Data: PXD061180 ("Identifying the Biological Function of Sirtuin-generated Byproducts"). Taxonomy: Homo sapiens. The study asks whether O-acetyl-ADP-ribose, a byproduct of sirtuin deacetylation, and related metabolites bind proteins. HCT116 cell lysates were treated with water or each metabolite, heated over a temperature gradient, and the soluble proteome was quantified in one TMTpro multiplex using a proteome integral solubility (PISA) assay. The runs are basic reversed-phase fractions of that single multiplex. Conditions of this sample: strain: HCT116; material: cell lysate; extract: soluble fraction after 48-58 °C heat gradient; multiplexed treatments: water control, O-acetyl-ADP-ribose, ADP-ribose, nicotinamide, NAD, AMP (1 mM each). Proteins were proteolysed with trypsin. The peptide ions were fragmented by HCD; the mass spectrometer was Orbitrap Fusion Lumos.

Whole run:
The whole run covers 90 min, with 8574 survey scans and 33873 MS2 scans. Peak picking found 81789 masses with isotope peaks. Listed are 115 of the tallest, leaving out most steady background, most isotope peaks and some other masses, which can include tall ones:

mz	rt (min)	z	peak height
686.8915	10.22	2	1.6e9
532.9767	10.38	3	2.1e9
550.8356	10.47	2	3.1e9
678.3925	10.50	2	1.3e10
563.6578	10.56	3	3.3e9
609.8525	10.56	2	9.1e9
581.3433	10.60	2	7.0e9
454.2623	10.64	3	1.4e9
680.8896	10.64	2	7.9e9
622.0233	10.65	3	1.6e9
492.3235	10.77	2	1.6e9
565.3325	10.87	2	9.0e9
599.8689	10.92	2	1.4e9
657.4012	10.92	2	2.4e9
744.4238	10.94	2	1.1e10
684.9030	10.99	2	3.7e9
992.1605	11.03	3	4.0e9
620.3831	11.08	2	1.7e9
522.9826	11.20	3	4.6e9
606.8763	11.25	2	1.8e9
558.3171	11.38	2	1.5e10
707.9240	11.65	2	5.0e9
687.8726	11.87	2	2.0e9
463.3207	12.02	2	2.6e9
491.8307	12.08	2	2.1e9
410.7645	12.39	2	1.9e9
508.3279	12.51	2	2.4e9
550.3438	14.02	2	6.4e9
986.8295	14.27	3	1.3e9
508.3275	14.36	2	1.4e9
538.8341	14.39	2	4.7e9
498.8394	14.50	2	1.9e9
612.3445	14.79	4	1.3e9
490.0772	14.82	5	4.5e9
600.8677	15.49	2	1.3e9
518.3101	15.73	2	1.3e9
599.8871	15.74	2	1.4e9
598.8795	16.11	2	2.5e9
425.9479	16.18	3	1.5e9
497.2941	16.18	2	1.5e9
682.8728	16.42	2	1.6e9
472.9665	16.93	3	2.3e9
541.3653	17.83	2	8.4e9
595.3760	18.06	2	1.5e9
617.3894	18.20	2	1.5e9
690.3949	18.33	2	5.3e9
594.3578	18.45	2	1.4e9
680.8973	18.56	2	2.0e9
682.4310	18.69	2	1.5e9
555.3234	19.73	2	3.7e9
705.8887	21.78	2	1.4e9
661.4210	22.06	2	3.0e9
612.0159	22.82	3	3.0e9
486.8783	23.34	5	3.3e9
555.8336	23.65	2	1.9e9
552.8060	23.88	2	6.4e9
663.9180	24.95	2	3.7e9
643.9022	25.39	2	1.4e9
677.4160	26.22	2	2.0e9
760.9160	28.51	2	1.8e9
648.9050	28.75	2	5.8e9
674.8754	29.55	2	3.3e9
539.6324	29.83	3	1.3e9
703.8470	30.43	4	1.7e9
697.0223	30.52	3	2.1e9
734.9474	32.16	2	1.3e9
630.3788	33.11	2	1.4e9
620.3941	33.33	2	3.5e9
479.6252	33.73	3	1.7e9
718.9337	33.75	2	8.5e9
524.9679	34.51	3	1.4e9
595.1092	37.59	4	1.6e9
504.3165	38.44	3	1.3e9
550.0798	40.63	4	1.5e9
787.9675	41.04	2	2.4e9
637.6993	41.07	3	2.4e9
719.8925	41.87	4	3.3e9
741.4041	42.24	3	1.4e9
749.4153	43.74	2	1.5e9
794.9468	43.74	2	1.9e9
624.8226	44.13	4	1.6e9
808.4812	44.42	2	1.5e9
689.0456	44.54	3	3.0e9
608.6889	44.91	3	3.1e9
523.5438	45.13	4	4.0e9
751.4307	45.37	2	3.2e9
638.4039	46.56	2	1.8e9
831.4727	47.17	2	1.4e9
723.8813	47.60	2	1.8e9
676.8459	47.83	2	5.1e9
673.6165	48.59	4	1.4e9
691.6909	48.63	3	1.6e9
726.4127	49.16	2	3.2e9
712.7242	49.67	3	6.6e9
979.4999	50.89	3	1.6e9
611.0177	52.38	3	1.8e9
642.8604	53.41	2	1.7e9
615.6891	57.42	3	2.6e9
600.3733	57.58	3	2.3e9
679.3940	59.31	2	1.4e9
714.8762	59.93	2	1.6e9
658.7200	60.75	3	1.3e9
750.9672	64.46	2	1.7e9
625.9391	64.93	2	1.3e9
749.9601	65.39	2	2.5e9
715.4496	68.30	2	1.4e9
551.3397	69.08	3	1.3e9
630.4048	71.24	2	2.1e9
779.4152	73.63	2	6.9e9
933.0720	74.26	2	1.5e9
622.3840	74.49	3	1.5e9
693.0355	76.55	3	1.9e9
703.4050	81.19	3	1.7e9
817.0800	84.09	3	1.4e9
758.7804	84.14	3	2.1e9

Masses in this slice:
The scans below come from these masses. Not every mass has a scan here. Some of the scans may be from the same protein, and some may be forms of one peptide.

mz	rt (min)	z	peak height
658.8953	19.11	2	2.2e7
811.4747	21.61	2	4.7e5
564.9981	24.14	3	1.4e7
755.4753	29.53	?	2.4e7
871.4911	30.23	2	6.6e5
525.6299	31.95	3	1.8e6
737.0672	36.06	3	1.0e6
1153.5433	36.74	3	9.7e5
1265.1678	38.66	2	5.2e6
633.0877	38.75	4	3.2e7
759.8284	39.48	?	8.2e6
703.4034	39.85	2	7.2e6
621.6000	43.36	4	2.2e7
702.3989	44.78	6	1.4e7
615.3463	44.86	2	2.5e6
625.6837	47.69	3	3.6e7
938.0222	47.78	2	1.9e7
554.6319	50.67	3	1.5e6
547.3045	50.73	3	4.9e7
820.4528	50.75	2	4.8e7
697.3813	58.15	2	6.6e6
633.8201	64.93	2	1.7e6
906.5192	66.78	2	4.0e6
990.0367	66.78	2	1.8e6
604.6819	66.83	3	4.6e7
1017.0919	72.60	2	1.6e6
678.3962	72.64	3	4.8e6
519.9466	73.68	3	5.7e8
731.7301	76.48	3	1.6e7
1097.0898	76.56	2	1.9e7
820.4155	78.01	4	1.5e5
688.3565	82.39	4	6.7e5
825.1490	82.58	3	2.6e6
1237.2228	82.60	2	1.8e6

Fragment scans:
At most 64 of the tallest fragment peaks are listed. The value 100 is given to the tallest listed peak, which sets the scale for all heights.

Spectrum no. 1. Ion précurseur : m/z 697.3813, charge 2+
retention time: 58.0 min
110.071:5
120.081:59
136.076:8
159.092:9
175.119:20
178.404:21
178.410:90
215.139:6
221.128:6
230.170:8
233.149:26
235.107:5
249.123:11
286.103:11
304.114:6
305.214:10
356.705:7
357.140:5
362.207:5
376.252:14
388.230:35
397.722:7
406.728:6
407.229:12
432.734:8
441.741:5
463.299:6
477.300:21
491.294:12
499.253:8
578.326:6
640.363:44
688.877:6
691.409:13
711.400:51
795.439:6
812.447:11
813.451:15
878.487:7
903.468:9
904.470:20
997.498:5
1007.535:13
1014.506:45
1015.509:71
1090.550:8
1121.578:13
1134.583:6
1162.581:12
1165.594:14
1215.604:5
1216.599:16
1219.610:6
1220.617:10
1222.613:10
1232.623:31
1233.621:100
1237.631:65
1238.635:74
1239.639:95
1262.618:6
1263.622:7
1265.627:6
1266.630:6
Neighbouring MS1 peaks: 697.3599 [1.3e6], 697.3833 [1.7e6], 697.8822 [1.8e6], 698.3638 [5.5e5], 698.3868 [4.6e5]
Putative IDs: {"[+304.2071]-WSLWEGGVR": "90%"}
Protein: Arylsulfatase B (ARSB, P15848)
Annotated peaks: {"175.12": "y1+", "388.23": "y4+", "903.47": "y8+", "491.29": "b1+", "578.33": "b2+", "691.41": "b3+", "463.30": "a1+", "159.09": "immonium W", "305.21": "intact tag"}

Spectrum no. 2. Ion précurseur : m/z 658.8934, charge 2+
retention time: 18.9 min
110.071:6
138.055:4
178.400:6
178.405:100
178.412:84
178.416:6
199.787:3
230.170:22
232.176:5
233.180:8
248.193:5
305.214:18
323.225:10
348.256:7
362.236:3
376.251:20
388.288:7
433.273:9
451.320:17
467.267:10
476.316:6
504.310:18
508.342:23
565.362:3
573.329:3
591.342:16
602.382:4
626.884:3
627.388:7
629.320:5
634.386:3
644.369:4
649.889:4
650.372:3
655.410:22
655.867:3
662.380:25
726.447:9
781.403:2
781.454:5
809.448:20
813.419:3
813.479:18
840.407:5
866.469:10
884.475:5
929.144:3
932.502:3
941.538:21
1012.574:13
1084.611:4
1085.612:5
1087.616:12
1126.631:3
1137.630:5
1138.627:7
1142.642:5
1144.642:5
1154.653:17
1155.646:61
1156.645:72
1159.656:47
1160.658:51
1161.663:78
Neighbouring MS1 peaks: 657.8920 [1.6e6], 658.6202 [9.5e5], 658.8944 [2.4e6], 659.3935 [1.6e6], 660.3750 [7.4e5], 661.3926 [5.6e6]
Putative IDs: {"[+304.2071]-AGASAFGK[+304.2071]": "99%"}
Protein: Electron transfer flavoprotein subunit alpha, mitochondrial (ETFA, P13804)
Annotated peaks: {"451.32": "y1+", "508.34": "y2+", "655.41": "y3+", "726.45": "y4+", "813.48": "y5+", "941.54": "y7+", "376.25": "b1+", "433.27": "b2+", "504.31": "b3+", "591.34": "b4+", "662.38": "b5+", "809.45": "b6+", "866.47": "b7+", "573.33": "b4-H2O+", "644.37": "b5-H2O+", "348.26": "a1+", "476.32": "a3+", "634.39": "a5+", "781.45": "a6+", "649.89": "prec-H2O++", "305.21": "intact tag"}

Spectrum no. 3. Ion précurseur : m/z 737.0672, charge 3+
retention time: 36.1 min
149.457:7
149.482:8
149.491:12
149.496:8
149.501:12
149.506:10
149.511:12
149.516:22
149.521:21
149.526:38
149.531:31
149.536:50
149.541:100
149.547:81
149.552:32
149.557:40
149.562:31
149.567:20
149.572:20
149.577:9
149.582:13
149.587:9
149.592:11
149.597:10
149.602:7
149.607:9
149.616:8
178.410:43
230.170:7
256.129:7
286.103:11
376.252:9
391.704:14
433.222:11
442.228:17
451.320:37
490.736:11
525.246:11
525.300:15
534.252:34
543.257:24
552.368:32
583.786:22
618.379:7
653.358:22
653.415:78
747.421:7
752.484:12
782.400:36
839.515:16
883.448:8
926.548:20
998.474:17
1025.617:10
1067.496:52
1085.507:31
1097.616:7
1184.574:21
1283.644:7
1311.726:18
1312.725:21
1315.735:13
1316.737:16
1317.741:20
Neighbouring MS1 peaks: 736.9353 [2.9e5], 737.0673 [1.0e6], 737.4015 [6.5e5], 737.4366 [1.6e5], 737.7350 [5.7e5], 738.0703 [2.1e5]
Putative IDs: {"[+304.2071]-GYQETDSVVSSVTTK[+304.2071]": "99%"}
Protein: P2X purinoceptor 4 (P2RX4, Q99571)
Annotated peaks: {"451.32": "y1+", "552.37": "y2+", "653.42": "y3+", "752.48": "y4+", "839.52": "y5+", "926.55": "y6+", "1025.62": "y7+", "525.30": "b2+", "653.36": "b3+", "782.40": "b4+", "883.45": "b5+", "998.47": "b6+", "1085.51": "b7+", "1184.57": "b8+", "1283.64": "b9+", "1067.50": "b7-H2O+"}

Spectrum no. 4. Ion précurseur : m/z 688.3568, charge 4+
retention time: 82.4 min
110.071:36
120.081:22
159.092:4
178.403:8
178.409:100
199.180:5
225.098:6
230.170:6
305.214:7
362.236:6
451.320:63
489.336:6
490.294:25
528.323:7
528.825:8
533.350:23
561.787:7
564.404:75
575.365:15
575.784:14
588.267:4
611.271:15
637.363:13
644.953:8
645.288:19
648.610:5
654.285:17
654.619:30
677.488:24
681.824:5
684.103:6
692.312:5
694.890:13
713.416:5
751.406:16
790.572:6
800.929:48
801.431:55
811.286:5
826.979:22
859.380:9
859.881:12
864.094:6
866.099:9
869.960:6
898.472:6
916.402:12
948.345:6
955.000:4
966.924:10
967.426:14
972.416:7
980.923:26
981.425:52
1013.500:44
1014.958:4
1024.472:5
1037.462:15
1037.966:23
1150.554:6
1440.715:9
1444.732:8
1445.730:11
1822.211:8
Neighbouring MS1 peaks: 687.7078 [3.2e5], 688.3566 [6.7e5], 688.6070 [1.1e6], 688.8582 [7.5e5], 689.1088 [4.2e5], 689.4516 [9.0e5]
Putative IDs: {"[+304.2071]-GQFNFDHPDAFDNELILK[+304.2071] with a sodium ion in place of a proton (+21.982 Da) (unlocalised)": "90%"}
Protein: Uridine-cytidine kinase 2 (UCK2, Q9BZX2)
Annotated peaks: {"451.32": "y1+", "564.40": "y2+", "677.49": "y3+", "790.57": "y4+", "694.89": "y9++", "800.93": "y11++", "362.24": "b1+", "490.29": "b2+", "637.36": "b3+", "751.41": "b4+", "898.47": "b5+", "1013.50": "b6+", "1150.55": "b7+", "575.78": "b7++", "681.82": "b9++", "859.38": "b12++", "916.40": "b13++", "980.92": "b14++", "1037.46": "b15++", "972.42": "b14-NH3++", "684.10": "prec-NH3++++", "110.07": "immonium H", "120.08": "immonium F", "305.21": "intact tag", "801.43": "y11++ isotope", "859.88": "b12++ isotope", "981.43": "b14++ isotope", "1037.97": "b15++ isotope"}

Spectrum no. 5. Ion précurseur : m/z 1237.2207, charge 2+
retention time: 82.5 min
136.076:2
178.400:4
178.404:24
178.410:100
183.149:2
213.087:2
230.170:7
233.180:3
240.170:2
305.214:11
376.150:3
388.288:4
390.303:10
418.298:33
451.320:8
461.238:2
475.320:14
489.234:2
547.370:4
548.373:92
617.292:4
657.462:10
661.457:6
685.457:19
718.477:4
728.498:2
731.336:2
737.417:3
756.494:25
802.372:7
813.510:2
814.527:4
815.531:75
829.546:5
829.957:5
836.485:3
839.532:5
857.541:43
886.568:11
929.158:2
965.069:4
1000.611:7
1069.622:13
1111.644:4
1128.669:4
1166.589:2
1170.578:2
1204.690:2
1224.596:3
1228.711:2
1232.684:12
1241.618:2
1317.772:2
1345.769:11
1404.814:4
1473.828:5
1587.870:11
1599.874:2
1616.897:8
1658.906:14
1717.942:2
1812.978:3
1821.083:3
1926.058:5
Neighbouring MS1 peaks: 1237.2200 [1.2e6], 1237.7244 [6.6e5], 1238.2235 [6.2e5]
Putative IDs: {"[+304.2071]-IGPIATPDYIQNAPGLPK[+304.2071]": "99%"}
Protein: Acetyl-coenzyme A synthetase, cytoplasmic (ACSS2, Q9NR19)
Annotated peaks: {"451.32": "y1+", "548.37": "y2+", "661.46": "y3+", "718.48": "y4+", "815.53": "y5+", "886.57": "y6+", "1000.61": "y7+", "1128.67": "y8+", "1404.81": "y10+", "1616.90": "y12+", "1717.94": "y13+", "418.30": "b1+", "475.32": "b2+", "685.46": "b4+", "756.49": "b5+", "857.54": "b6+", "1069.62": "b8+", "1232.68": "b9+", "1345.77": "b10+", "1473.83": "b11+", "1587.87": "b12+", "1658.91": "b13+", "1812.98": "b15+", "1926.06": "b16+", "1111.64": "y8-NH3+", "1599.87": "y12-NH3+", "839.53": "b6-H2O+", "390.30": "a1+", "657.46": "a4+", "728.50": "a5+", "829.55": "a6+", "1204.69": "a9+", "1317.77": "a10+", "1228.71": "prec-NH3++", "213.09": "int(PD)", "376.15": "int(PDY)", "489.23": "int(PDYI)", "617.29": "int(PDYIQ)", "731.34": "int(PDYIQN)", "136.08": "immonium Y", "305.21": "intact tag"}

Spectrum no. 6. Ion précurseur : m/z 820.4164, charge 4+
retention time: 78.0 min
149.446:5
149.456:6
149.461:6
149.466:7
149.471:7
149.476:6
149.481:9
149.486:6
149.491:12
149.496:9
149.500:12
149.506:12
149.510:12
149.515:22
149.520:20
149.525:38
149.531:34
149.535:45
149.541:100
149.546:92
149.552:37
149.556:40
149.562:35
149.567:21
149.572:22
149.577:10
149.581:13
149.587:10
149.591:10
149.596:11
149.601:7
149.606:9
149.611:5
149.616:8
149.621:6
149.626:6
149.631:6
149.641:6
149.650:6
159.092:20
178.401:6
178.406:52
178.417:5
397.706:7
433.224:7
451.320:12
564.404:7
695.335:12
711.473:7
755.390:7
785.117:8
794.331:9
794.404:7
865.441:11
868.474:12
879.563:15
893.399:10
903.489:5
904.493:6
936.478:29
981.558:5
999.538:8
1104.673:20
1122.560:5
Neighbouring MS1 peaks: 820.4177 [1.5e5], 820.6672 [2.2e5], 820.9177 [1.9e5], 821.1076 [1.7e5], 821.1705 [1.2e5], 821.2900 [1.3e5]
Putative IDs: {"[+304.2071]-TC[+57.0215]EVAAWC[+57.0215]PVEDDTHVPQPAFLK[+304.2071]": "90%"}
Protein: P2X purinoceptor 4 (P2RX4, Q99571)
Annotated peaks: {"451.32": "y1+", "564.40": "y2+", "711.47": "y3+", "879.56": "y5+", "1104.67": "y7+", "695.34": "b3+", "794.40": "b4+", "865.44": "b5+", "936.48": "b6+", "1122.56": "b7+", "159.09": "immonium W"}

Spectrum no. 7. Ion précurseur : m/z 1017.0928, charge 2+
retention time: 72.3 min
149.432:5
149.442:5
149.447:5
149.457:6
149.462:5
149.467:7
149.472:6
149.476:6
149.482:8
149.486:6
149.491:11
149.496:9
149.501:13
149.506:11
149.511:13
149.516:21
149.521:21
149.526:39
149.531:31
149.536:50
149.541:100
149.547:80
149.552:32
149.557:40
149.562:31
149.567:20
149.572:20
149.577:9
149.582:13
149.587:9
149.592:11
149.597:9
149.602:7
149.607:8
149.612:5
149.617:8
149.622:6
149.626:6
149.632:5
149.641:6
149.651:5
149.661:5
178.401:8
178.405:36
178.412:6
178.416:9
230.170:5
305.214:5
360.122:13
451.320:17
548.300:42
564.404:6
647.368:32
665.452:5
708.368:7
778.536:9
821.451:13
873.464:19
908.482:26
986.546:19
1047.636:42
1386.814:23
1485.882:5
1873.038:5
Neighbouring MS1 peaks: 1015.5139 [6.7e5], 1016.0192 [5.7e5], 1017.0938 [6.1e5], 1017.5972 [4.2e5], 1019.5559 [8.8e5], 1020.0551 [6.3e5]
Putative IDs: {"[+304.2071]-GADVPEIPGDLTLK[+304.2071]": "99%"}
Protein: Rho GTPase-activating protein 32 (ARHGAP32, A7KAX9)
Annotated peaks: {"451.32": "y1+", "564.40": "y2+", "665.45": "y3+", "778.54": "y4+", "1047.64": "y7+", "1386.81": "y10+", "1485.88": "y11+", "548.30": "b3+", "647.37": "b4+", "873.46": "b6+", "986.55": "b7+", "305.21": "intact tag"}

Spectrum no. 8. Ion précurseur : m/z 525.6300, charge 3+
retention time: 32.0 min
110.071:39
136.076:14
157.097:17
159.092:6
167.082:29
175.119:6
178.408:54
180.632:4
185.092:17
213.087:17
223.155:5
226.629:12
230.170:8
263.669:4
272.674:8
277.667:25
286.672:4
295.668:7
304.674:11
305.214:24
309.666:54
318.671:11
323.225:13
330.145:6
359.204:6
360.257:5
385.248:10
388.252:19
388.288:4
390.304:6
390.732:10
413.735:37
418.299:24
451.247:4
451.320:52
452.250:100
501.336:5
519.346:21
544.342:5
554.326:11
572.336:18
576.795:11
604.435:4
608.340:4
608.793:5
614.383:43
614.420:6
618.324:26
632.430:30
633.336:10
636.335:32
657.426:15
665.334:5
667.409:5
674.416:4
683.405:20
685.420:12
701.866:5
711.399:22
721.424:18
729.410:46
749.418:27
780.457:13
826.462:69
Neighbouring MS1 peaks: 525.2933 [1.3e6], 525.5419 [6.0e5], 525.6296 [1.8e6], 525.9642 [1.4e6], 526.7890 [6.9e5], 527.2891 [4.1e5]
Putative IDs: {"[+304.2071]-M[+15.9949]SPPLDYK[+304.2071]": "45%", "[+304.2071]-M[+15.9949]SPLPDYK[+304.2071]": "30%"}
The order of two neighbouring residues is in doubt.
Protein: Isoform 8 of Regulator of G-protein signaling 3 (RGS3, P49796-8), if the peptide is right
Annotated peaks for the leading candidate: {"451.32": "y1+", "614.38": "y2+", "729.41": "y3+", "452.25": "b1+", "636.34": "b3+", "711.40": "y3-H2O+", "572.34": "b3-CH4SO+", "618.32": "b3-H2O+", "608.34": "a3+", "136.08": "immonium Y", "305.21": "intact tag"}

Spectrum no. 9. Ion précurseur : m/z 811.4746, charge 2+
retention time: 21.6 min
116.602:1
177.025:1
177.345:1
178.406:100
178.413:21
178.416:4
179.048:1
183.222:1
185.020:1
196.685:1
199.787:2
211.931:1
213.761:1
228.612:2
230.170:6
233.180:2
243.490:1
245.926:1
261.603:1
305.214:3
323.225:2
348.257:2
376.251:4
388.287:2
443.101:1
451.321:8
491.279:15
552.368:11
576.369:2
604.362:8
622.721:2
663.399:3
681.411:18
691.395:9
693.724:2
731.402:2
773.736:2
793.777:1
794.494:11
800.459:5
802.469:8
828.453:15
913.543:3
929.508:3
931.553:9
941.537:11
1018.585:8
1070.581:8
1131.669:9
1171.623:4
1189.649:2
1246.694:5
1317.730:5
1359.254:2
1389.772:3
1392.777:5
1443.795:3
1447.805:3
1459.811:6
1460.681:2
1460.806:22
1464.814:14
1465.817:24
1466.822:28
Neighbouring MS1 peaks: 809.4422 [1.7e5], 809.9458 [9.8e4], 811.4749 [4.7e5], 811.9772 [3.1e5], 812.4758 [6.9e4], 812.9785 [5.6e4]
Putative IDs: {"[+304.2071]-ADLSHIETK[+304.2071]": "99%"}
Protein: Malate dehydrogenase, mitochondrial (MDH2, P40926)
Annotated peaks: {"451.32": "y1+", "552.37": "y2+", "681.41": "y3+", "794.49": "y4+", "931.55": "y5+", "1018.59": "y6+", "1131.67": "y7+", "1246.69": "y8+", "376.25": "b1+", "491.28": "b2+", "604.36": "b3+", "691.40": "b4+", "828.45": "b5+", "941.54": "b6+", "1070.58": "b7+", "1171.62": "b8+", "663.40": "y3-H2O+", "913.54": "y5-H2O+", "348.26": "a1+", "576.37": "a3+", "800.46": "a5+", "802.47": "prec-H2O++", "305.21": "intact tag"}

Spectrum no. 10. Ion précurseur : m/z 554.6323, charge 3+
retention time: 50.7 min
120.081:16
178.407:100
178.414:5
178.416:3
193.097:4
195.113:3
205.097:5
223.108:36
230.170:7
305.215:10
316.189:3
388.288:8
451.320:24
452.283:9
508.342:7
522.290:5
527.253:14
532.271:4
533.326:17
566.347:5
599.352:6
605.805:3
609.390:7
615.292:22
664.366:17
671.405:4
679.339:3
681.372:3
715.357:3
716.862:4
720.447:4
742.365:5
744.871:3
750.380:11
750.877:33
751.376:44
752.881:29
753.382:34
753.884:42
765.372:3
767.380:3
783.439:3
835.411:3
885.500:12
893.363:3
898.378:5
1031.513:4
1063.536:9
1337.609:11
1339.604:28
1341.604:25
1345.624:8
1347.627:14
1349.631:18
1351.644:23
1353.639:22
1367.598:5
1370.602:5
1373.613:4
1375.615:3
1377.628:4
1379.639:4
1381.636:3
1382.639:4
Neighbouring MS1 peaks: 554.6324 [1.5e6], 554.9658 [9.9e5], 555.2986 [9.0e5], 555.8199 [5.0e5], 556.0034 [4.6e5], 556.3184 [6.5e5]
Putative IDs: {"[+304.2071]-FFPYGDASK[+304.2071] + a sodium ion in place of a proton (+21.982 Da) (site open)": "35%"}
Protein: Visinin-like protein 1 (VSNL1, P62760) (or a close relative), if the peptide is right
Annotated peaks: {"451.32": "y1+", "609.39": "y3+", "1063.54": "y7+", "532.27": "y7++", "605.81": "y8++", "452.28": "b1+", "599.35": "b2+", "120.08": "immonium F", "305.22": "intact tag"}

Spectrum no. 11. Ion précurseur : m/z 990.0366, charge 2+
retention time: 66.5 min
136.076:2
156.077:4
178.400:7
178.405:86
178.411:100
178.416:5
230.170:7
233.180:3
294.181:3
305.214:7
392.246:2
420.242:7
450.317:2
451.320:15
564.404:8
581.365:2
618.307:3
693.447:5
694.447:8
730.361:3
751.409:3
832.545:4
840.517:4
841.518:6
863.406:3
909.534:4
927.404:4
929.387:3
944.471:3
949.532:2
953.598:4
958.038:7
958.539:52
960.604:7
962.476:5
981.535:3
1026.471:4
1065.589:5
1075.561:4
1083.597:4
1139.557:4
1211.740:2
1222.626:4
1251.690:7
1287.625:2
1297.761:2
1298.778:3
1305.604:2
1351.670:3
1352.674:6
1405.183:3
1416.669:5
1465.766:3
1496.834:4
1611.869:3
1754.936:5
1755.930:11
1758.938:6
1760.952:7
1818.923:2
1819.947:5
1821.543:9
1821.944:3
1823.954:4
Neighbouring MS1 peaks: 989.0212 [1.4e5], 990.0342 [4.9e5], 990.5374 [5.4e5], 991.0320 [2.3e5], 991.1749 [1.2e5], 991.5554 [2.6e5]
Putative IDs: {"[+304.2071]-DM[+15.9949]DSGTVLFEIK[+304.2071]": "90%"}
Protein: Protein unc-119 homolog A (UNC119, Q13432)
Annotated peaks: {"451.32": "y1+", "564.40": "y2+", "693.45": "y3+", "840.52": "y4+", "953.60": "y5+", "1297.76": "y9+", "420.24": "b1+", "927.40": "b6+", "1026.47": "b7+", "1139.56": "b8+", "618.31": "b3-CH4SO+", "863.41": "b6-CH4SO+", "962.48": "b7-CH4SO+", "1075.56": "b8-CH4SO+", "1222.63": "b9-CH4SO+", "1351.67": "b10-CH4SO+", "392.25": "a1+", "958.04": "prec-CH4SO++", "305.21": "intact tag"}

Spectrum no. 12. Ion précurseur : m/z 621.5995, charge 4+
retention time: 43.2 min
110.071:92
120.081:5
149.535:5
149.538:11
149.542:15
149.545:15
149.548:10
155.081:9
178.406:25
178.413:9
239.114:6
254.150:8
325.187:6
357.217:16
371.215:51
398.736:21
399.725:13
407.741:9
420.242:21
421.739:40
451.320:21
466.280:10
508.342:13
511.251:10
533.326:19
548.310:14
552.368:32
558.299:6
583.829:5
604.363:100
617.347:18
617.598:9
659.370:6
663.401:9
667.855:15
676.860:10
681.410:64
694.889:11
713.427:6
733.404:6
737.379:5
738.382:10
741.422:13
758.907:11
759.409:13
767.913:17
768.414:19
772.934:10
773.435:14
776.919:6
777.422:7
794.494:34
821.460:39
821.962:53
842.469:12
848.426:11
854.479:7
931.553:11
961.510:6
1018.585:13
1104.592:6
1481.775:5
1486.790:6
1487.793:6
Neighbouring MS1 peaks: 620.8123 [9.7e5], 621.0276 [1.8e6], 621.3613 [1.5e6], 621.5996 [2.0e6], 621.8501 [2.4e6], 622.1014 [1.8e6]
Relative to scan 9, the neutral mass is about 861.43 Da heavier. The peaks in common include scan 9's y1+, y2+, y3+, y4+, y5+ and y6+.
Putative IDs: {"[+304.2071]-DIAHTPGVAADLSHIETK[+304.2071]": "99%"}
Protein: Malate dehydrogenase, mitochondrial (MDH2, P40926)
Annotated peaks: {"451.32": "y1+", "552.37": "y2+", "681.41": "y3+", "794.49": "y4+", "931.55": "y5+", "466.28": "y5++", "1018.59": "y6+", "659.37": "y9++", "694.89": "y10++", "772.93": "y12++", "821.46": "y13++", "420.24": "b1+", "533.33": "b2+", "604.36": "b3+", "741.42": "b4+", "371.22": "b4++", "842.47": "b5+", "421.74": "b5++", "548.31": "b8++", "583.83": "b9++", "676.86": "b11++", "733.40": "b12++", "776.92": "b13++", "663.40": "y3-H2O+", "667.86": "b11-H2O++", "767.91": "b13-H2O++", "713.43": "a4+", "617.35": "prec-NH3++++", "155.08": "int(PG)", "239.11": "int(HT)", "254.15": "int(PGV)", "325.19": "int(PGVA)", "511.25": "int(PGVAAD)", "110.07": "immonium H", "617.60": "prec-NH3++++ isotope", "768.41": "b13-H2O++ isotope", "773.44": "y12++ isotope", "777.42": "b13++ isotope", "821.96": "y13++ isotope"}

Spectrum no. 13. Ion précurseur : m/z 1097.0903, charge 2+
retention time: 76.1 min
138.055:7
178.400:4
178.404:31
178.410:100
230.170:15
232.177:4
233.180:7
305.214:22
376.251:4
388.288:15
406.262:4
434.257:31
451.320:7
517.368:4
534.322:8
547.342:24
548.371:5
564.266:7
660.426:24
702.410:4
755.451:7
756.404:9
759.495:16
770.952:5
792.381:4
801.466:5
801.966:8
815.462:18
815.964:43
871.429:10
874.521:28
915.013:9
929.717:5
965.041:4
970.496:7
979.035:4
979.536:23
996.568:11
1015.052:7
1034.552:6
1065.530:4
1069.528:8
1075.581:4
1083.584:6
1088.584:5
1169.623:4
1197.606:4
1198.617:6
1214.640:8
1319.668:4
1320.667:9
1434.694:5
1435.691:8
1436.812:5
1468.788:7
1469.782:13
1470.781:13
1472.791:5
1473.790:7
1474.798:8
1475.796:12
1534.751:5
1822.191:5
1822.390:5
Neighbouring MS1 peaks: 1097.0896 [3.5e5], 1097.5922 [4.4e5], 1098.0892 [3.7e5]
Putative IDs: {"[+304.2071]-ELLVDC[+57.0215]YK[+304.2071]PTEAF": "99%"}
Protein: Protein phosphatase 1 regulatory subunit 14B (PPP1R14B, Q96C90) (or a close relative)
Annotated peaks: {"564.27": "y5+", "996.57": "y6+", "1319.67": "y8+", "1434.69": "y9+", "434.26": "b1+", "547.34": "b2+", "660.43": "b3+", "759.50": "b4+", "874.52": "b5+", "1034.55": "b6+", "1197.61": "b7+", "815.46": "b8++", "979.04": "b11++", "979.54": "y6-NH3+", "406.26": "a1+", "1169.62": "a7+", "1088.58": "prec-NH3++", "756.40": "int(C[+57.0215]YK[+304.2071])", "871.43": "int(DC[+57.0215]YK[+304.2071])", "305.21": "intact tag", "1198.62": "b7+ isotope", "1435.69": "y9+ isotope"}

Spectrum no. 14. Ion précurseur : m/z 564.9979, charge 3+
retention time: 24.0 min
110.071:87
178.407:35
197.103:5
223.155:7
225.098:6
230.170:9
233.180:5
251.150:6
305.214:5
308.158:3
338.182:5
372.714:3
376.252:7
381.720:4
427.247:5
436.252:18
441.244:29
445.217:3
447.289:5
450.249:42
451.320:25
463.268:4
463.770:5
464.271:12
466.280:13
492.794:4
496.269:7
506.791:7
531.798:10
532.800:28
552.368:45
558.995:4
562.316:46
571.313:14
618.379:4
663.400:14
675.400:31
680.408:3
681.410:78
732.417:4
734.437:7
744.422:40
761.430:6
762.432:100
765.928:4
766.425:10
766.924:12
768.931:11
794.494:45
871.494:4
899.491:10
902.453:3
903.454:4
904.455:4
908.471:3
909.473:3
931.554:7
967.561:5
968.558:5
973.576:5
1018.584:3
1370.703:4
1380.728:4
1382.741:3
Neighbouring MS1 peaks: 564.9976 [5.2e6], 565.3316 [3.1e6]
Relative to scan 9, this peptide measures about 71.04 Da heavier. Shared peaks include scan 9's b1+, y1+, y2+, y3+, y4+, y5+ and y6+. Moved by the same mass: scan 9's b2+ to 562.32 (b3+ here), b3+ to 675.40 (b4+ here), b4+ to 762.43 (b5+ here), b5+ to 899.49 (b6+ here).
Putative IDs: {"[+304.2071]-AADLSHIETK[+304.2071]": "99%"}
Protein: Malate dehydrogenase, mitochondrial (MDH2, P40926)
Annotated peaks: {"451.32": "y1+", "552.37": "y2+", "681.41": "y3+", "794.49": "y4+", "931.55": "y5+", "466.28": "y5++", "1018.58": "y6+", "376.25": "b1+", "447.29": "b2+", "562.32": "b3+", "675.40": "b4+", "762.43": "b5+", "899.49": "b6+", "450.25": "b6++", "506.79": "b7++", "571.31": "b8++", "663.40": "y3-H2O+", "744.42": "b5-H2O+", "441.24": "b6-H2O++", "734.44": "a5+", "871.49": "a6+", "559.00": "prec-H2O+++", "197.10": "int(SH-CO)", "223.16": "int(HI-CO)", "225.10": "int(SH)", "251.15": "int(HI)", "338.18": "int(LSH)", "110.07": "immonium H", "305.21": "intact tag"}

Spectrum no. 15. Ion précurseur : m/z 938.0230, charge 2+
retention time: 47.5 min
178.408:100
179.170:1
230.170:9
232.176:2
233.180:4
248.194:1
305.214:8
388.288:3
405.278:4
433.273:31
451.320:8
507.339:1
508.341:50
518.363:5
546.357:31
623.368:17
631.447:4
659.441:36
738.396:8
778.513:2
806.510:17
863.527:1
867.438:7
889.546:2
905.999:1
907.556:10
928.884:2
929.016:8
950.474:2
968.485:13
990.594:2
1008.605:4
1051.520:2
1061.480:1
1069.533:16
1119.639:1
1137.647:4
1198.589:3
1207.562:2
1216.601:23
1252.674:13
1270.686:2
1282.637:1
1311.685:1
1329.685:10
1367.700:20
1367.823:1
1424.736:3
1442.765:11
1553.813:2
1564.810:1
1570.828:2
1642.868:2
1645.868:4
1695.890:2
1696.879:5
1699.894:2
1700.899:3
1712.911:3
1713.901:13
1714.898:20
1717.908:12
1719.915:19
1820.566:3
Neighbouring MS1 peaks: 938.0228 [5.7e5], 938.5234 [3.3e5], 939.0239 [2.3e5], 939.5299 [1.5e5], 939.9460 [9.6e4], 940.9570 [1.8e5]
Putative IDs: {"[+304.2071]-QLIFTTEDN[+0.9840]GK[+304.2071]": "99%"}
Protein: Translin-associated protein X (TSNAX, Q99598)
Annotated peaks: {"451.32": "y1+", "508.34": "y2+", "623.37": "y3+", "738.40": "y4+", "867.44": "y5+", "968.49": "y6+", "1069.53": "y7+", "1216.60": "y8+", "1329.69": "y9+", "1442.77": "y10+", "433.27": "b1+", "546.36": "b2+", "659.44": "b3+", "806.51": "b4+", "907.56": "b5+", "1008.61": "b6+", "1137.65": "b7+", "1252.67": "b8+", "1367.70": "b9+", "950.47": "y6-H2O+", "1051.52": "y7-H2O+", "1198.59": "y8-H2O+", "1311.69": "y9-H2O+", "889.55": "b5-H2O+", "990.59": "b6-H2O+", "1119.64": "b7-H2O+", "405.28": "a1+", "518.36": "a2+", "631.45": "a3+", "778.51": "a4+", "929.02": "prec-H2O++", "305.21": "intact tag"}

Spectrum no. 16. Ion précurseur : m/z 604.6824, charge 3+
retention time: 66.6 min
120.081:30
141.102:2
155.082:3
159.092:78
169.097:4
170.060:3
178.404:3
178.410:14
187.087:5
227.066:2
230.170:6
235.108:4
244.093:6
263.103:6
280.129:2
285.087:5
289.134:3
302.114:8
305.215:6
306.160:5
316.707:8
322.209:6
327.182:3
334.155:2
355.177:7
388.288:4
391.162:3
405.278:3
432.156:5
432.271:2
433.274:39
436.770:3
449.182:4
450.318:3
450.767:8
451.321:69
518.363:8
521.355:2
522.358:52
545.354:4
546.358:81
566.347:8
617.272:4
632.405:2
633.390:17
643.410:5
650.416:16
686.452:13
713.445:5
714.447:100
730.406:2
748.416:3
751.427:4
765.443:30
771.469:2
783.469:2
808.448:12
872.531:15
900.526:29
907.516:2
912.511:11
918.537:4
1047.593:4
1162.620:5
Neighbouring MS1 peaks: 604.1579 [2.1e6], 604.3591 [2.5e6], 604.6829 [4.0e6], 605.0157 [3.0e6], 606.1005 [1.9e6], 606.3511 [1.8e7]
Putative IDs: {"[+304.2071]-QLPAWFDQAK[+304.2071]": "99%"}
Protein: Plasma alpha-L-fucosidase (FUCA2, Q9BTY2)
Annotated peaks: {"451.32": "y1+", "522.36": "y2+", "650.42": "y3+", "765.44": "y4+", "912.51": "y5+", "433.27": "b1+", "546.36": "b2+", "643.41": "b3+", "714.45": "b4+", "900.53": "b5+", "1047.59": "b6+", "1162.62": "b7+", "632.41": "y3-H2O+", "633.39": "y3-NH3+", "748.42": "y4-NH3+", "405.28": "a1+", "518.36": "a2+", "686.45": "a4+", "872.53": "a5+", "141.10": "int(PA-CO)", "169.10": "int(PA)", "235.11": "int(FD-CO)", "244.09": "int(DQ)", "263.10": "int(FD)", "306.16": "int(WF-CO)", "334.16": "int(WF)", "355.18": "int(PAW)", "391.16": "int(FDQ)", "449.18": "int(WFD)", "617.27": "int(PAWFD)", "120.08": "immonium F", "159.09": "immonium W", "305.22": "intact tag"}

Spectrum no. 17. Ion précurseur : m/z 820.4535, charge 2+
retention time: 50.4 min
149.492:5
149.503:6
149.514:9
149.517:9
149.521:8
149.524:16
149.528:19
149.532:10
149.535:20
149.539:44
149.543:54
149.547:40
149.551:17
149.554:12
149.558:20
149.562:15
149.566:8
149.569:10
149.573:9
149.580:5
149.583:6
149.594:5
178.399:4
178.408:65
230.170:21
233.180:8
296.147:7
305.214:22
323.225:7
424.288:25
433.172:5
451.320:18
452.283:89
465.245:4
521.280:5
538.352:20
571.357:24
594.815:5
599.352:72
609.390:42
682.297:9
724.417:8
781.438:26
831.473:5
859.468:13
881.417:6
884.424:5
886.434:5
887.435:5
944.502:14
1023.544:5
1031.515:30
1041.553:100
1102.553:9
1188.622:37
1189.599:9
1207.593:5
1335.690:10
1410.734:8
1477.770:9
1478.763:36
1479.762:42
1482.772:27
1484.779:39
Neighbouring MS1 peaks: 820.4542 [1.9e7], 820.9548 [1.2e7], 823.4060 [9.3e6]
Putative IDs: {"[+304.2071]-FFPYGDASK[+304.2071]": "99%"}
Protein: Visinin-like protein 1 (VSNL1, P62760) (or a close relative)
Annotated peaks: {"451.32": "y1+", "538.35": "y2+", "609.39": "y3+", "724.42": "y4+", "781.44": "y5+", "944.50": "y6+", "1041.55": "y7+", "521.28": "y7++", "1188.62": "y8+", "594.82": "y8++", "452.28": "b1+", "599.35": "b2+", "859.47": "b4+", "1031.52": "b6+", "1102.55": "b7+", "1023.54": "y7-H2O+", "424.29": "a1+", "571.36": "a2+", "831.47": "a4+", "433.17": "int(PYGD)", "305.21": "intact tag"}

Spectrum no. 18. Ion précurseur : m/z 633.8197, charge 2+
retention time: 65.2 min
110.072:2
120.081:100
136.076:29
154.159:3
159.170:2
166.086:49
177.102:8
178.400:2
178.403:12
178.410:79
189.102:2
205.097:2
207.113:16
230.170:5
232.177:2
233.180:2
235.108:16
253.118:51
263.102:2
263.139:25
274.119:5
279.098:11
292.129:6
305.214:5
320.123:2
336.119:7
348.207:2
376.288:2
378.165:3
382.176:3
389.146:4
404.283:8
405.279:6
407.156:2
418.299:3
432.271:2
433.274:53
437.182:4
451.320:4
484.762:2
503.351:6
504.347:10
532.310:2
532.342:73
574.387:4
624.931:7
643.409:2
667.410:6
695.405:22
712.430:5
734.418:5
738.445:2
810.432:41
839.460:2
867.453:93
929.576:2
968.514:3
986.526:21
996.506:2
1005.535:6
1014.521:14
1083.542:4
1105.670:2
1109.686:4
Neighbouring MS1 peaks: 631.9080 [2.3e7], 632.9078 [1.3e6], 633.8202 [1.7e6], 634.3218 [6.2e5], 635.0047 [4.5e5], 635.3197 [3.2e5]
Putative IDs: {"[+304.2071]-QVYDGFSF": "99%"}
Protein: Translin-associated protein X (TSNAX, Q99598)
Annotated peaks: {"166.09": "y1+", "253.12": "y2+", "433.27": "b1+", "532.34": "b2+", "695.41": "b3+", "810.43": "b4+", "867.45": "b5+", "1014.52": "b6+", "235.11": "y2-H2O+", "382.18": "y3-H2O+", "996.51": "b6-H2O+", "1083.54": "b7-H2O+", "405.28": "a1+", "504.35": "a2+", "667.41": "a3+", "839.46": "a5+", "986.53": "a6+", "177.10": "int(GF-CO)", "205.10": "int(GF)", "263.14": "int(VY)", "274.12": "int(GFS-H2O)", "279.10": "int(YD)", "292.13": "int(GFS)", "320.12": "int(DGF)", "336.12": "int(YDG)", "378.17": "int(VYD)", "407.16": "int(DGFS)", "120.08": "immonium F", "136.08": "immonium Y", "305.21": "intact tag"}

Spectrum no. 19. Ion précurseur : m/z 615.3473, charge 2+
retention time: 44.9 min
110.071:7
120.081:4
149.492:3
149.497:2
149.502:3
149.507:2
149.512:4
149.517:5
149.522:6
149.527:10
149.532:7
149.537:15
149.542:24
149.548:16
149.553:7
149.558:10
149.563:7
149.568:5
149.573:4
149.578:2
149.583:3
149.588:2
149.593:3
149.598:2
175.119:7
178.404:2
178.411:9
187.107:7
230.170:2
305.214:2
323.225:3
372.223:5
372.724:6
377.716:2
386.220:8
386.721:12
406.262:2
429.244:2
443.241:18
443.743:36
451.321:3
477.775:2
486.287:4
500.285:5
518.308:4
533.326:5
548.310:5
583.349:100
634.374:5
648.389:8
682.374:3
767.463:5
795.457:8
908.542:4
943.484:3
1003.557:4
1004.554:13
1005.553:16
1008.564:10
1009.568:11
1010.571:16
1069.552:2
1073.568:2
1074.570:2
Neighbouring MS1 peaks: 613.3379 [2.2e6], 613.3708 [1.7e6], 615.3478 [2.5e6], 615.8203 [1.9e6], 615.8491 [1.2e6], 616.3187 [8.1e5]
Putative IDs: {"[+304.2071]-TLEFLM[+15.9949]R": "90%"}
Protein: Rho GTPase-activating protein 32 (ARHGAP32, A7KAX9) (or a close relative)
Annotated peaks: {"175.12": "y1+", "406.26": "b1+", "648.39": "b3+", "795.46": "b4+", "908.54": "b5+", "518.31": "y4-CH4SO+", "767.46": "a4+", "583.35": "prec-CH4SO++", "120.08": "immonium F", "305.21": "intact tag"}

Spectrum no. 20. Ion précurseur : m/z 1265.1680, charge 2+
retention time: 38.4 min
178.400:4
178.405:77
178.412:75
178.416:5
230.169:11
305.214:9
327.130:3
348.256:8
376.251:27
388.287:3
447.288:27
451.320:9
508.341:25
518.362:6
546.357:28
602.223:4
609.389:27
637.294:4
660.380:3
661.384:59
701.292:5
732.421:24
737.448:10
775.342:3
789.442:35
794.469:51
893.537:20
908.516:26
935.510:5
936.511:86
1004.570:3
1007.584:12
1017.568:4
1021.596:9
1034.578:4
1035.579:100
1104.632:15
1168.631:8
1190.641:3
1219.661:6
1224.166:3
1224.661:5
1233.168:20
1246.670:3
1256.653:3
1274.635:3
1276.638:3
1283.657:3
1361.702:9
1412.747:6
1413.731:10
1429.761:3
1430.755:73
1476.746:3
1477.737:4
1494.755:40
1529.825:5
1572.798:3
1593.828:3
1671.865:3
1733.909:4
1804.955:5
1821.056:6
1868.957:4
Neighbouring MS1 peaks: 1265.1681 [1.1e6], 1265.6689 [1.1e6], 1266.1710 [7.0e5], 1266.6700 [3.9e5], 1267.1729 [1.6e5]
Putative IDs: {"[+304.2071]-AAVDAGFVPNDM[+15.9949]QVGQTGK[+304.2071]": "99%"}
Protein: Electron transfer flavoprotein subunit alpha, mitochondrial (ETFA, P13804)
Annotated peaks: {"451.32": "y1+", "508.34": "y2+", "609.39": "y3+", "737.45": "y4+", "794.47": "y5+", "893.54": "y6+", "1021.60": "y7+", "1168.63": "y8+", "1283.66": "y9+", "1494.76": "y11+", "1593.83": "y12+", "1868.96": "y15+", "376.25": "b1+", "447.29": "b2+", "546.36": "b3+", "661.38": "b4+", "732.42": "b5+", "789.44": "b6+", "936.51": "b7+", "1035.58": "b8+", "1246.67": "b10+", "1361.70": "b11+", "1004.57": "y7-NH3+", "1104.63": "y8-CH4SO+", "1219.66": "y9-CH4SO+", "1430.76": "y11-CH4SO+", "1476.75": "y11-H2O+", "1477.74": "y11-NH3+", "1529.83": "y12-CH4SO+", "1733.91": "y14-CH4SO+", "1804.96": "y15-CH4SO+", "1017.57": "b8-H2O+", "1572.80": "b13-CH4SO+", "1671.87": "b14-CH4SO+", "348.26": "a1+", "518.36": "a3+", "908.52": "a7+", "1007.58": "a8+", "1233.17": "prec-CH4SO++", "1256.65": "prec-NH3++", "327.13": "int(PND)", "602.22": "int(PNDM[+15.9949]Q)", "701.29": "int(PNDM[+15.9949]QV)", "305.21": "intact tag"}

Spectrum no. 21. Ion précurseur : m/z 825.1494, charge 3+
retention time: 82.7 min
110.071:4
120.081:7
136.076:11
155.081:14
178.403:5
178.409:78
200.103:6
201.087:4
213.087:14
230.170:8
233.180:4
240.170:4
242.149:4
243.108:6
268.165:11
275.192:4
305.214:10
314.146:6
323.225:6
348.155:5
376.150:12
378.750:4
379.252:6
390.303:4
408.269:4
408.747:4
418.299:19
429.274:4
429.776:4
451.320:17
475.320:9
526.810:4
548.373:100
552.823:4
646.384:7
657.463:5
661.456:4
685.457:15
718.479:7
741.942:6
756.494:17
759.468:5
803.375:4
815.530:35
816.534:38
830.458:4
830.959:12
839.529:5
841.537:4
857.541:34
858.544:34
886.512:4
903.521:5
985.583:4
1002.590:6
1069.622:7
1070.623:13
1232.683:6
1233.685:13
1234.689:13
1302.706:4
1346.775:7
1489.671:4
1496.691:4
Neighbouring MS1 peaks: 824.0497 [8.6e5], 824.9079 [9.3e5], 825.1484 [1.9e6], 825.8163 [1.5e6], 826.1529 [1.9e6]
The same neutral mass as scan 5, at another charge and at about the same time. The peaks in common include scan 5's b6+, b8+, b9+, y1+, y2+, y3+, y4+ and y5+.
Putative IDs: {"[+304.2071]-IGPIATPDYIQNAPGLPK[+304.2071]": "99%"}
Protein: Acetyl-coenzyme A synthetase, cytoplasmic (ACSS2, Q9NR19)
Annotated peaks: {"451.32": "y1+", "548.37": "y2+", "661.46": "y3+", "718.48": "y4+", "815.53": "y5+", "408.27": "y5++", "418.30": "b1+", "475.32": "b2+", "685.46": "b4+", "756.49": "b5+", "857.54": "b6+", "1069.62": "b8+", "1232.68": "b9+", "839.53": "b6-H2O+", "390.30": "a1+", "657.46": "a4+", "155.08": "int(GP)", "213.09": "int(PD)", "242.15": "int(IQ)", "243.11": "int(QN)", "268.17": "int(GPI)", "314.15": "int(QNA)", "376.15": "int(PDY)", "136.08": "immonium Y", "305.21": "intact tag", "858.54": "b6+ isotope"}

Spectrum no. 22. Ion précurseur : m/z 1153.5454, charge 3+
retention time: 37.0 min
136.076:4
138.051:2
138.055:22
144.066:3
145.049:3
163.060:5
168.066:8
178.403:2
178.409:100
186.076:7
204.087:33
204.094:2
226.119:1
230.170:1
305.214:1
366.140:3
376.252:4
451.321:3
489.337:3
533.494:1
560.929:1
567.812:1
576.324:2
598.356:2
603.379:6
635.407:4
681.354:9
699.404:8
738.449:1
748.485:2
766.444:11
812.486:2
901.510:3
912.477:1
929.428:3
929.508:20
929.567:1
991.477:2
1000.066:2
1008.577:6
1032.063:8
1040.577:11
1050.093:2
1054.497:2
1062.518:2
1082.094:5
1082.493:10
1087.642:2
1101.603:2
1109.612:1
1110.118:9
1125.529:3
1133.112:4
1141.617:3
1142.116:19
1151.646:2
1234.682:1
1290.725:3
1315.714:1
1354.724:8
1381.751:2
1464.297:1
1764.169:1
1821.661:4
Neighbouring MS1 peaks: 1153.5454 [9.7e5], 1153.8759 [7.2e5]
Putative IDs: {"[+304.2071]-ALNYYPQN[+1378.4757]ITM[+15.9949]K[+304.2071]": "90%"}
Protein: Hereditary hemochromatosis protein (HFE, Q30201)
Annotated peaks: {"451.32": "y1+", "598.36": "y2+", "699.40": "y3+", "812.49": "y4+", "1151.65": "y7+", "576.32": "y7++", "376.25": "b1+", "489.34": "b2+", "603.38": "b3+", "766.44": "b4+", "929.51": "b5+", "1381.75": "b9+", "635.41": "y3-CH4SO+", "748.49": "y4-CH4SO+", "1087.64": "y7-CH4SO+", "567.81": "y7-NH3++", "912.48": "b5-NH3+", "738.45": "a4+", "901.51": "a5+", "138.06": "ox HexNAc fragment", "144.07": "ox HexNAc fragment", "168.07": "ox HexNAc-2H2O", "186.08": "ox HexNAc-H2O", "204.09": "ox HexNAc", "366.14": "ox HexHexNAc", "1040.58": "Y0++", "1142.12": "Y1++", "226.12": "int(PQ)", "136.08": "immonium Y", "305.21": "intact tag"}

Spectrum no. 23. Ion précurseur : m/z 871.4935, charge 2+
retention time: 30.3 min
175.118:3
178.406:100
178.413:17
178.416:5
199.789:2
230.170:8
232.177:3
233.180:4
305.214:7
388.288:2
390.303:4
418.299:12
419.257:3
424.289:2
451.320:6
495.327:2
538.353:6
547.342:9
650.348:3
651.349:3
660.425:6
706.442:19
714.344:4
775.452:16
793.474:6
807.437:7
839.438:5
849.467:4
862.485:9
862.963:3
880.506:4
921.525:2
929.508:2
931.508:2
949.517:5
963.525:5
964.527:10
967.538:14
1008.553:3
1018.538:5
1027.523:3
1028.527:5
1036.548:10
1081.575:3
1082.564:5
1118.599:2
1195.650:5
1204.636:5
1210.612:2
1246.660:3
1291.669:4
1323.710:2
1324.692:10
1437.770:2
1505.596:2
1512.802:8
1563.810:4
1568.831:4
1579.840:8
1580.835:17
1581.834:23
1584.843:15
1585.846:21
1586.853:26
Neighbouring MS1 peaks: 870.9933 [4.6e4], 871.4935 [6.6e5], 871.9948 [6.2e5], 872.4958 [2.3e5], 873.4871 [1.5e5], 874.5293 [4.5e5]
Putative IDs: {"[+304.2071]-IELDSSSPASK[+304.2071]": "99%"}
Protein: Cyclin-dependent kinase 2-interacting protein (CINP, Q9BW66)
Annotated peaks: {"451.32": "y1+", "538.35": "y2+", "706.44": "y4+", "793.47": "y5+", "880.51": "y6+", "967.54": "y7+", "1082.56": "y8+", "1195.65": "y9+", "1324.69": "y10+", "418.30": "b1+", "547.34": "b2+", "660.43": "b3+", "775.45": "b4+", "862.49": "b5+", "949.52": "b6+", "1036.55": "b7+", "1204.64": "b9+", "1291.67": "b10+", "931.51": "b6-H2O+", "1018.54": "b7-H2O+", "390.30": "a1+", "921.53": "a6+", "1008.55": "a7+", "305.21": "intact tag"}

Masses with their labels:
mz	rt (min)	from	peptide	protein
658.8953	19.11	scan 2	[+304.2071]-AGASAFGK[+304.2071]	ETFA
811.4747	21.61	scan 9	[+304.2071]-ADLSHIETK[+304.2071]	MDH2
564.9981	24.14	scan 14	[+304.2071]-AADLSHIETK[+304.2071]	MDH2
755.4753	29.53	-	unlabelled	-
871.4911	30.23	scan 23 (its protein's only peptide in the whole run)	[+304.2071]-IELDSSSPASK[+304.2071]	CINP (rests on one peptide)
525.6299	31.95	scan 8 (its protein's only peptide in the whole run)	[+304.2071]-M[+15.9949]SPPLDYK[+304.2071] (only a guess)	RGS3, if the peptide is right (rests on one peptide)
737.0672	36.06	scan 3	[+304.2071]-GYQETDSVVSSVTTK[+304.2071]	P2RX4
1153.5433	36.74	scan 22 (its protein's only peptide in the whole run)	[+304.2071]-ALNYYPQN[+1378.4757]ITM[+15.9949]K[+304.2071]	HFE (rests on one peptide)
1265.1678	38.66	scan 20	[+304.2071]-AAVDAGFVPNDM[+15.9949]QVGQTGK[+304.2071]	ETFA
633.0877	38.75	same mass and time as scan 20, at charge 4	[+304.2071]-AAVDAGFVPNDM[+15.9949]QVGQTGK[+304.2071]	ETFA
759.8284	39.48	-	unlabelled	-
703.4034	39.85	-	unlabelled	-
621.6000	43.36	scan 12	[+304.2071]-DIAHTPGVAADLSHIETK[+304.2071]	MDH2
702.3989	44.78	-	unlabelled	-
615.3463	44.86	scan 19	[+304.2071]-TLEFLM[+15.9949]R	ARHGAP32 (or a close relative)
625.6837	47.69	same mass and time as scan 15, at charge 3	[+304.2071]-QLIFTTEDN[+0.9840]GK[+304.2071]	TSNAX
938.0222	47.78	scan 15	[+304.2071]-QLIFTTEDN[+0.9840]GK[+304.2071]	TSNAX
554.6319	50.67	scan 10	[+304.2071]-FFPYGDASK[+304.2071], carrying a sodium ion in place of a proton (+21.982 Da) at an undetermined site (only a guess)	VSNL1 (or a close relative), if the peptide is right
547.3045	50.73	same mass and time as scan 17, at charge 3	[+304.2071]-FFPYGDASK[+304.2071]	VSNL1 (or a close relative)
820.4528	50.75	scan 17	[+304.2071]-FFPYGDASK[+304.2071]	VSNL1 (or a close relative)
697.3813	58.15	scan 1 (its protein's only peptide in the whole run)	[+304.2071]-WSLWEGGVR	ARSB (rests on one peptide)
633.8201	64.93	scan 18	[+304.2071]-QVYDGFSF	TSNAX
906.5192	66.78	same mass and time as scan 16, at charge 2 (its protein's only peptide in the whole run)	[+304.2071]-QLPAWFDQAK[+304.2071]	FUCA2 (rests on one peptide)
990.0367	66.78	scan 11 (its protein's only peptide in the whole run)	[+304.2071]-DM[+15.9949]DSGTVLFEIK[+304.2071]	UNC119 (rests on one peptide)
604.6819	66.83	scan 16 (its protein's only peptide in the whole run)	[+304.2071]-QLPAWFDQAK[+304.2071]	FUCA2 (rests on one peptide)
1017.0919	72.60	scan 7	[+304.2071]-GADVPEIPGDLTLK[+304.2071]	ARHGAP32
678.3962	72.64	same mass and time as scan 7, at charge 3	[+304.2071]-GADVPEIPGDLTLK[+304.2071]	ARHGAP32
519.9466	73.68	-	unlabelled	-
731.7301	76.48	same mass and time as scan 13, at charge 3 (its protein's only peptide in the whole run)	[+304.2071]-ELLVDC[+57.0215]YK[+304.2071]PTEAF	PPP1R14B (or a close relative) (rests on one peptide)
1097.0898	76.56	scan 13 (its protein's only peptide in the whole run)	[+304.2071]-ELLVDC[+57.0215]YK[+304.2071]PTEAF	PPP1R14B (or a close relative) (rests on one peptide)
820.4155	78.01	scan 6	[+304.2071]-TC[+57.0215]EVAAWC[+57.0215]PVEDDTHVPQPAFLK[+304.2071]	P2RX4
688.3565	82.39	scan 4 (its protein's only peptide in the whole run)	[+304.2071]-GQFNFDHPDAFDNELILK[+304.2071] with a sodium ion in place of a proton (+21.982 Da); the site is not settled	UCK2 (rests on one peptide)
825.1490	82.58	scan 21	[+304.2071]-IGPIATPDYIQNAPGLPK[+304.2071]	ACSS2
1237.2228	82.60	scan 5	[+304.2071]-IGPIATPDYIQNAPGLPK[+304.2071]	ACSS2

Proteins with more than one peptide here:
- Scans 2 and 20: 2 peptides of Electron transfer flavoprotein subunit alpha, mitochondrial (ETFA, P13804). These scans cover residues 110-117 and 250-268 of its 333 residues.
- Scans 3 and 6: 2 peptides of P2X purinoceptor 4 (P2RX4, Q99571). These scans cover residues 53-67 and 158-180 of its 388 residues.
- Scans 7 and 19: 2 peptides of Rho GTPase-activating protein 32 (ARHGAP32, A7KAX9). These scans cover residues 78-91 and 496-502 of its 2087 residues. 1 of the peptides could also come from a close relative.
- Scans 9, 12 and 14: 3 peptides of Malate dehydrogenase, mitochondrial (MDH2, P40926). These scans cover residues 57-74 of its 338 residues.
- Scans 15 and 18: 2 peptides of Translin-associated protein X (TSNAX, Q99598). These scans cover residues 151-161 and 223-230 of its 290 residues.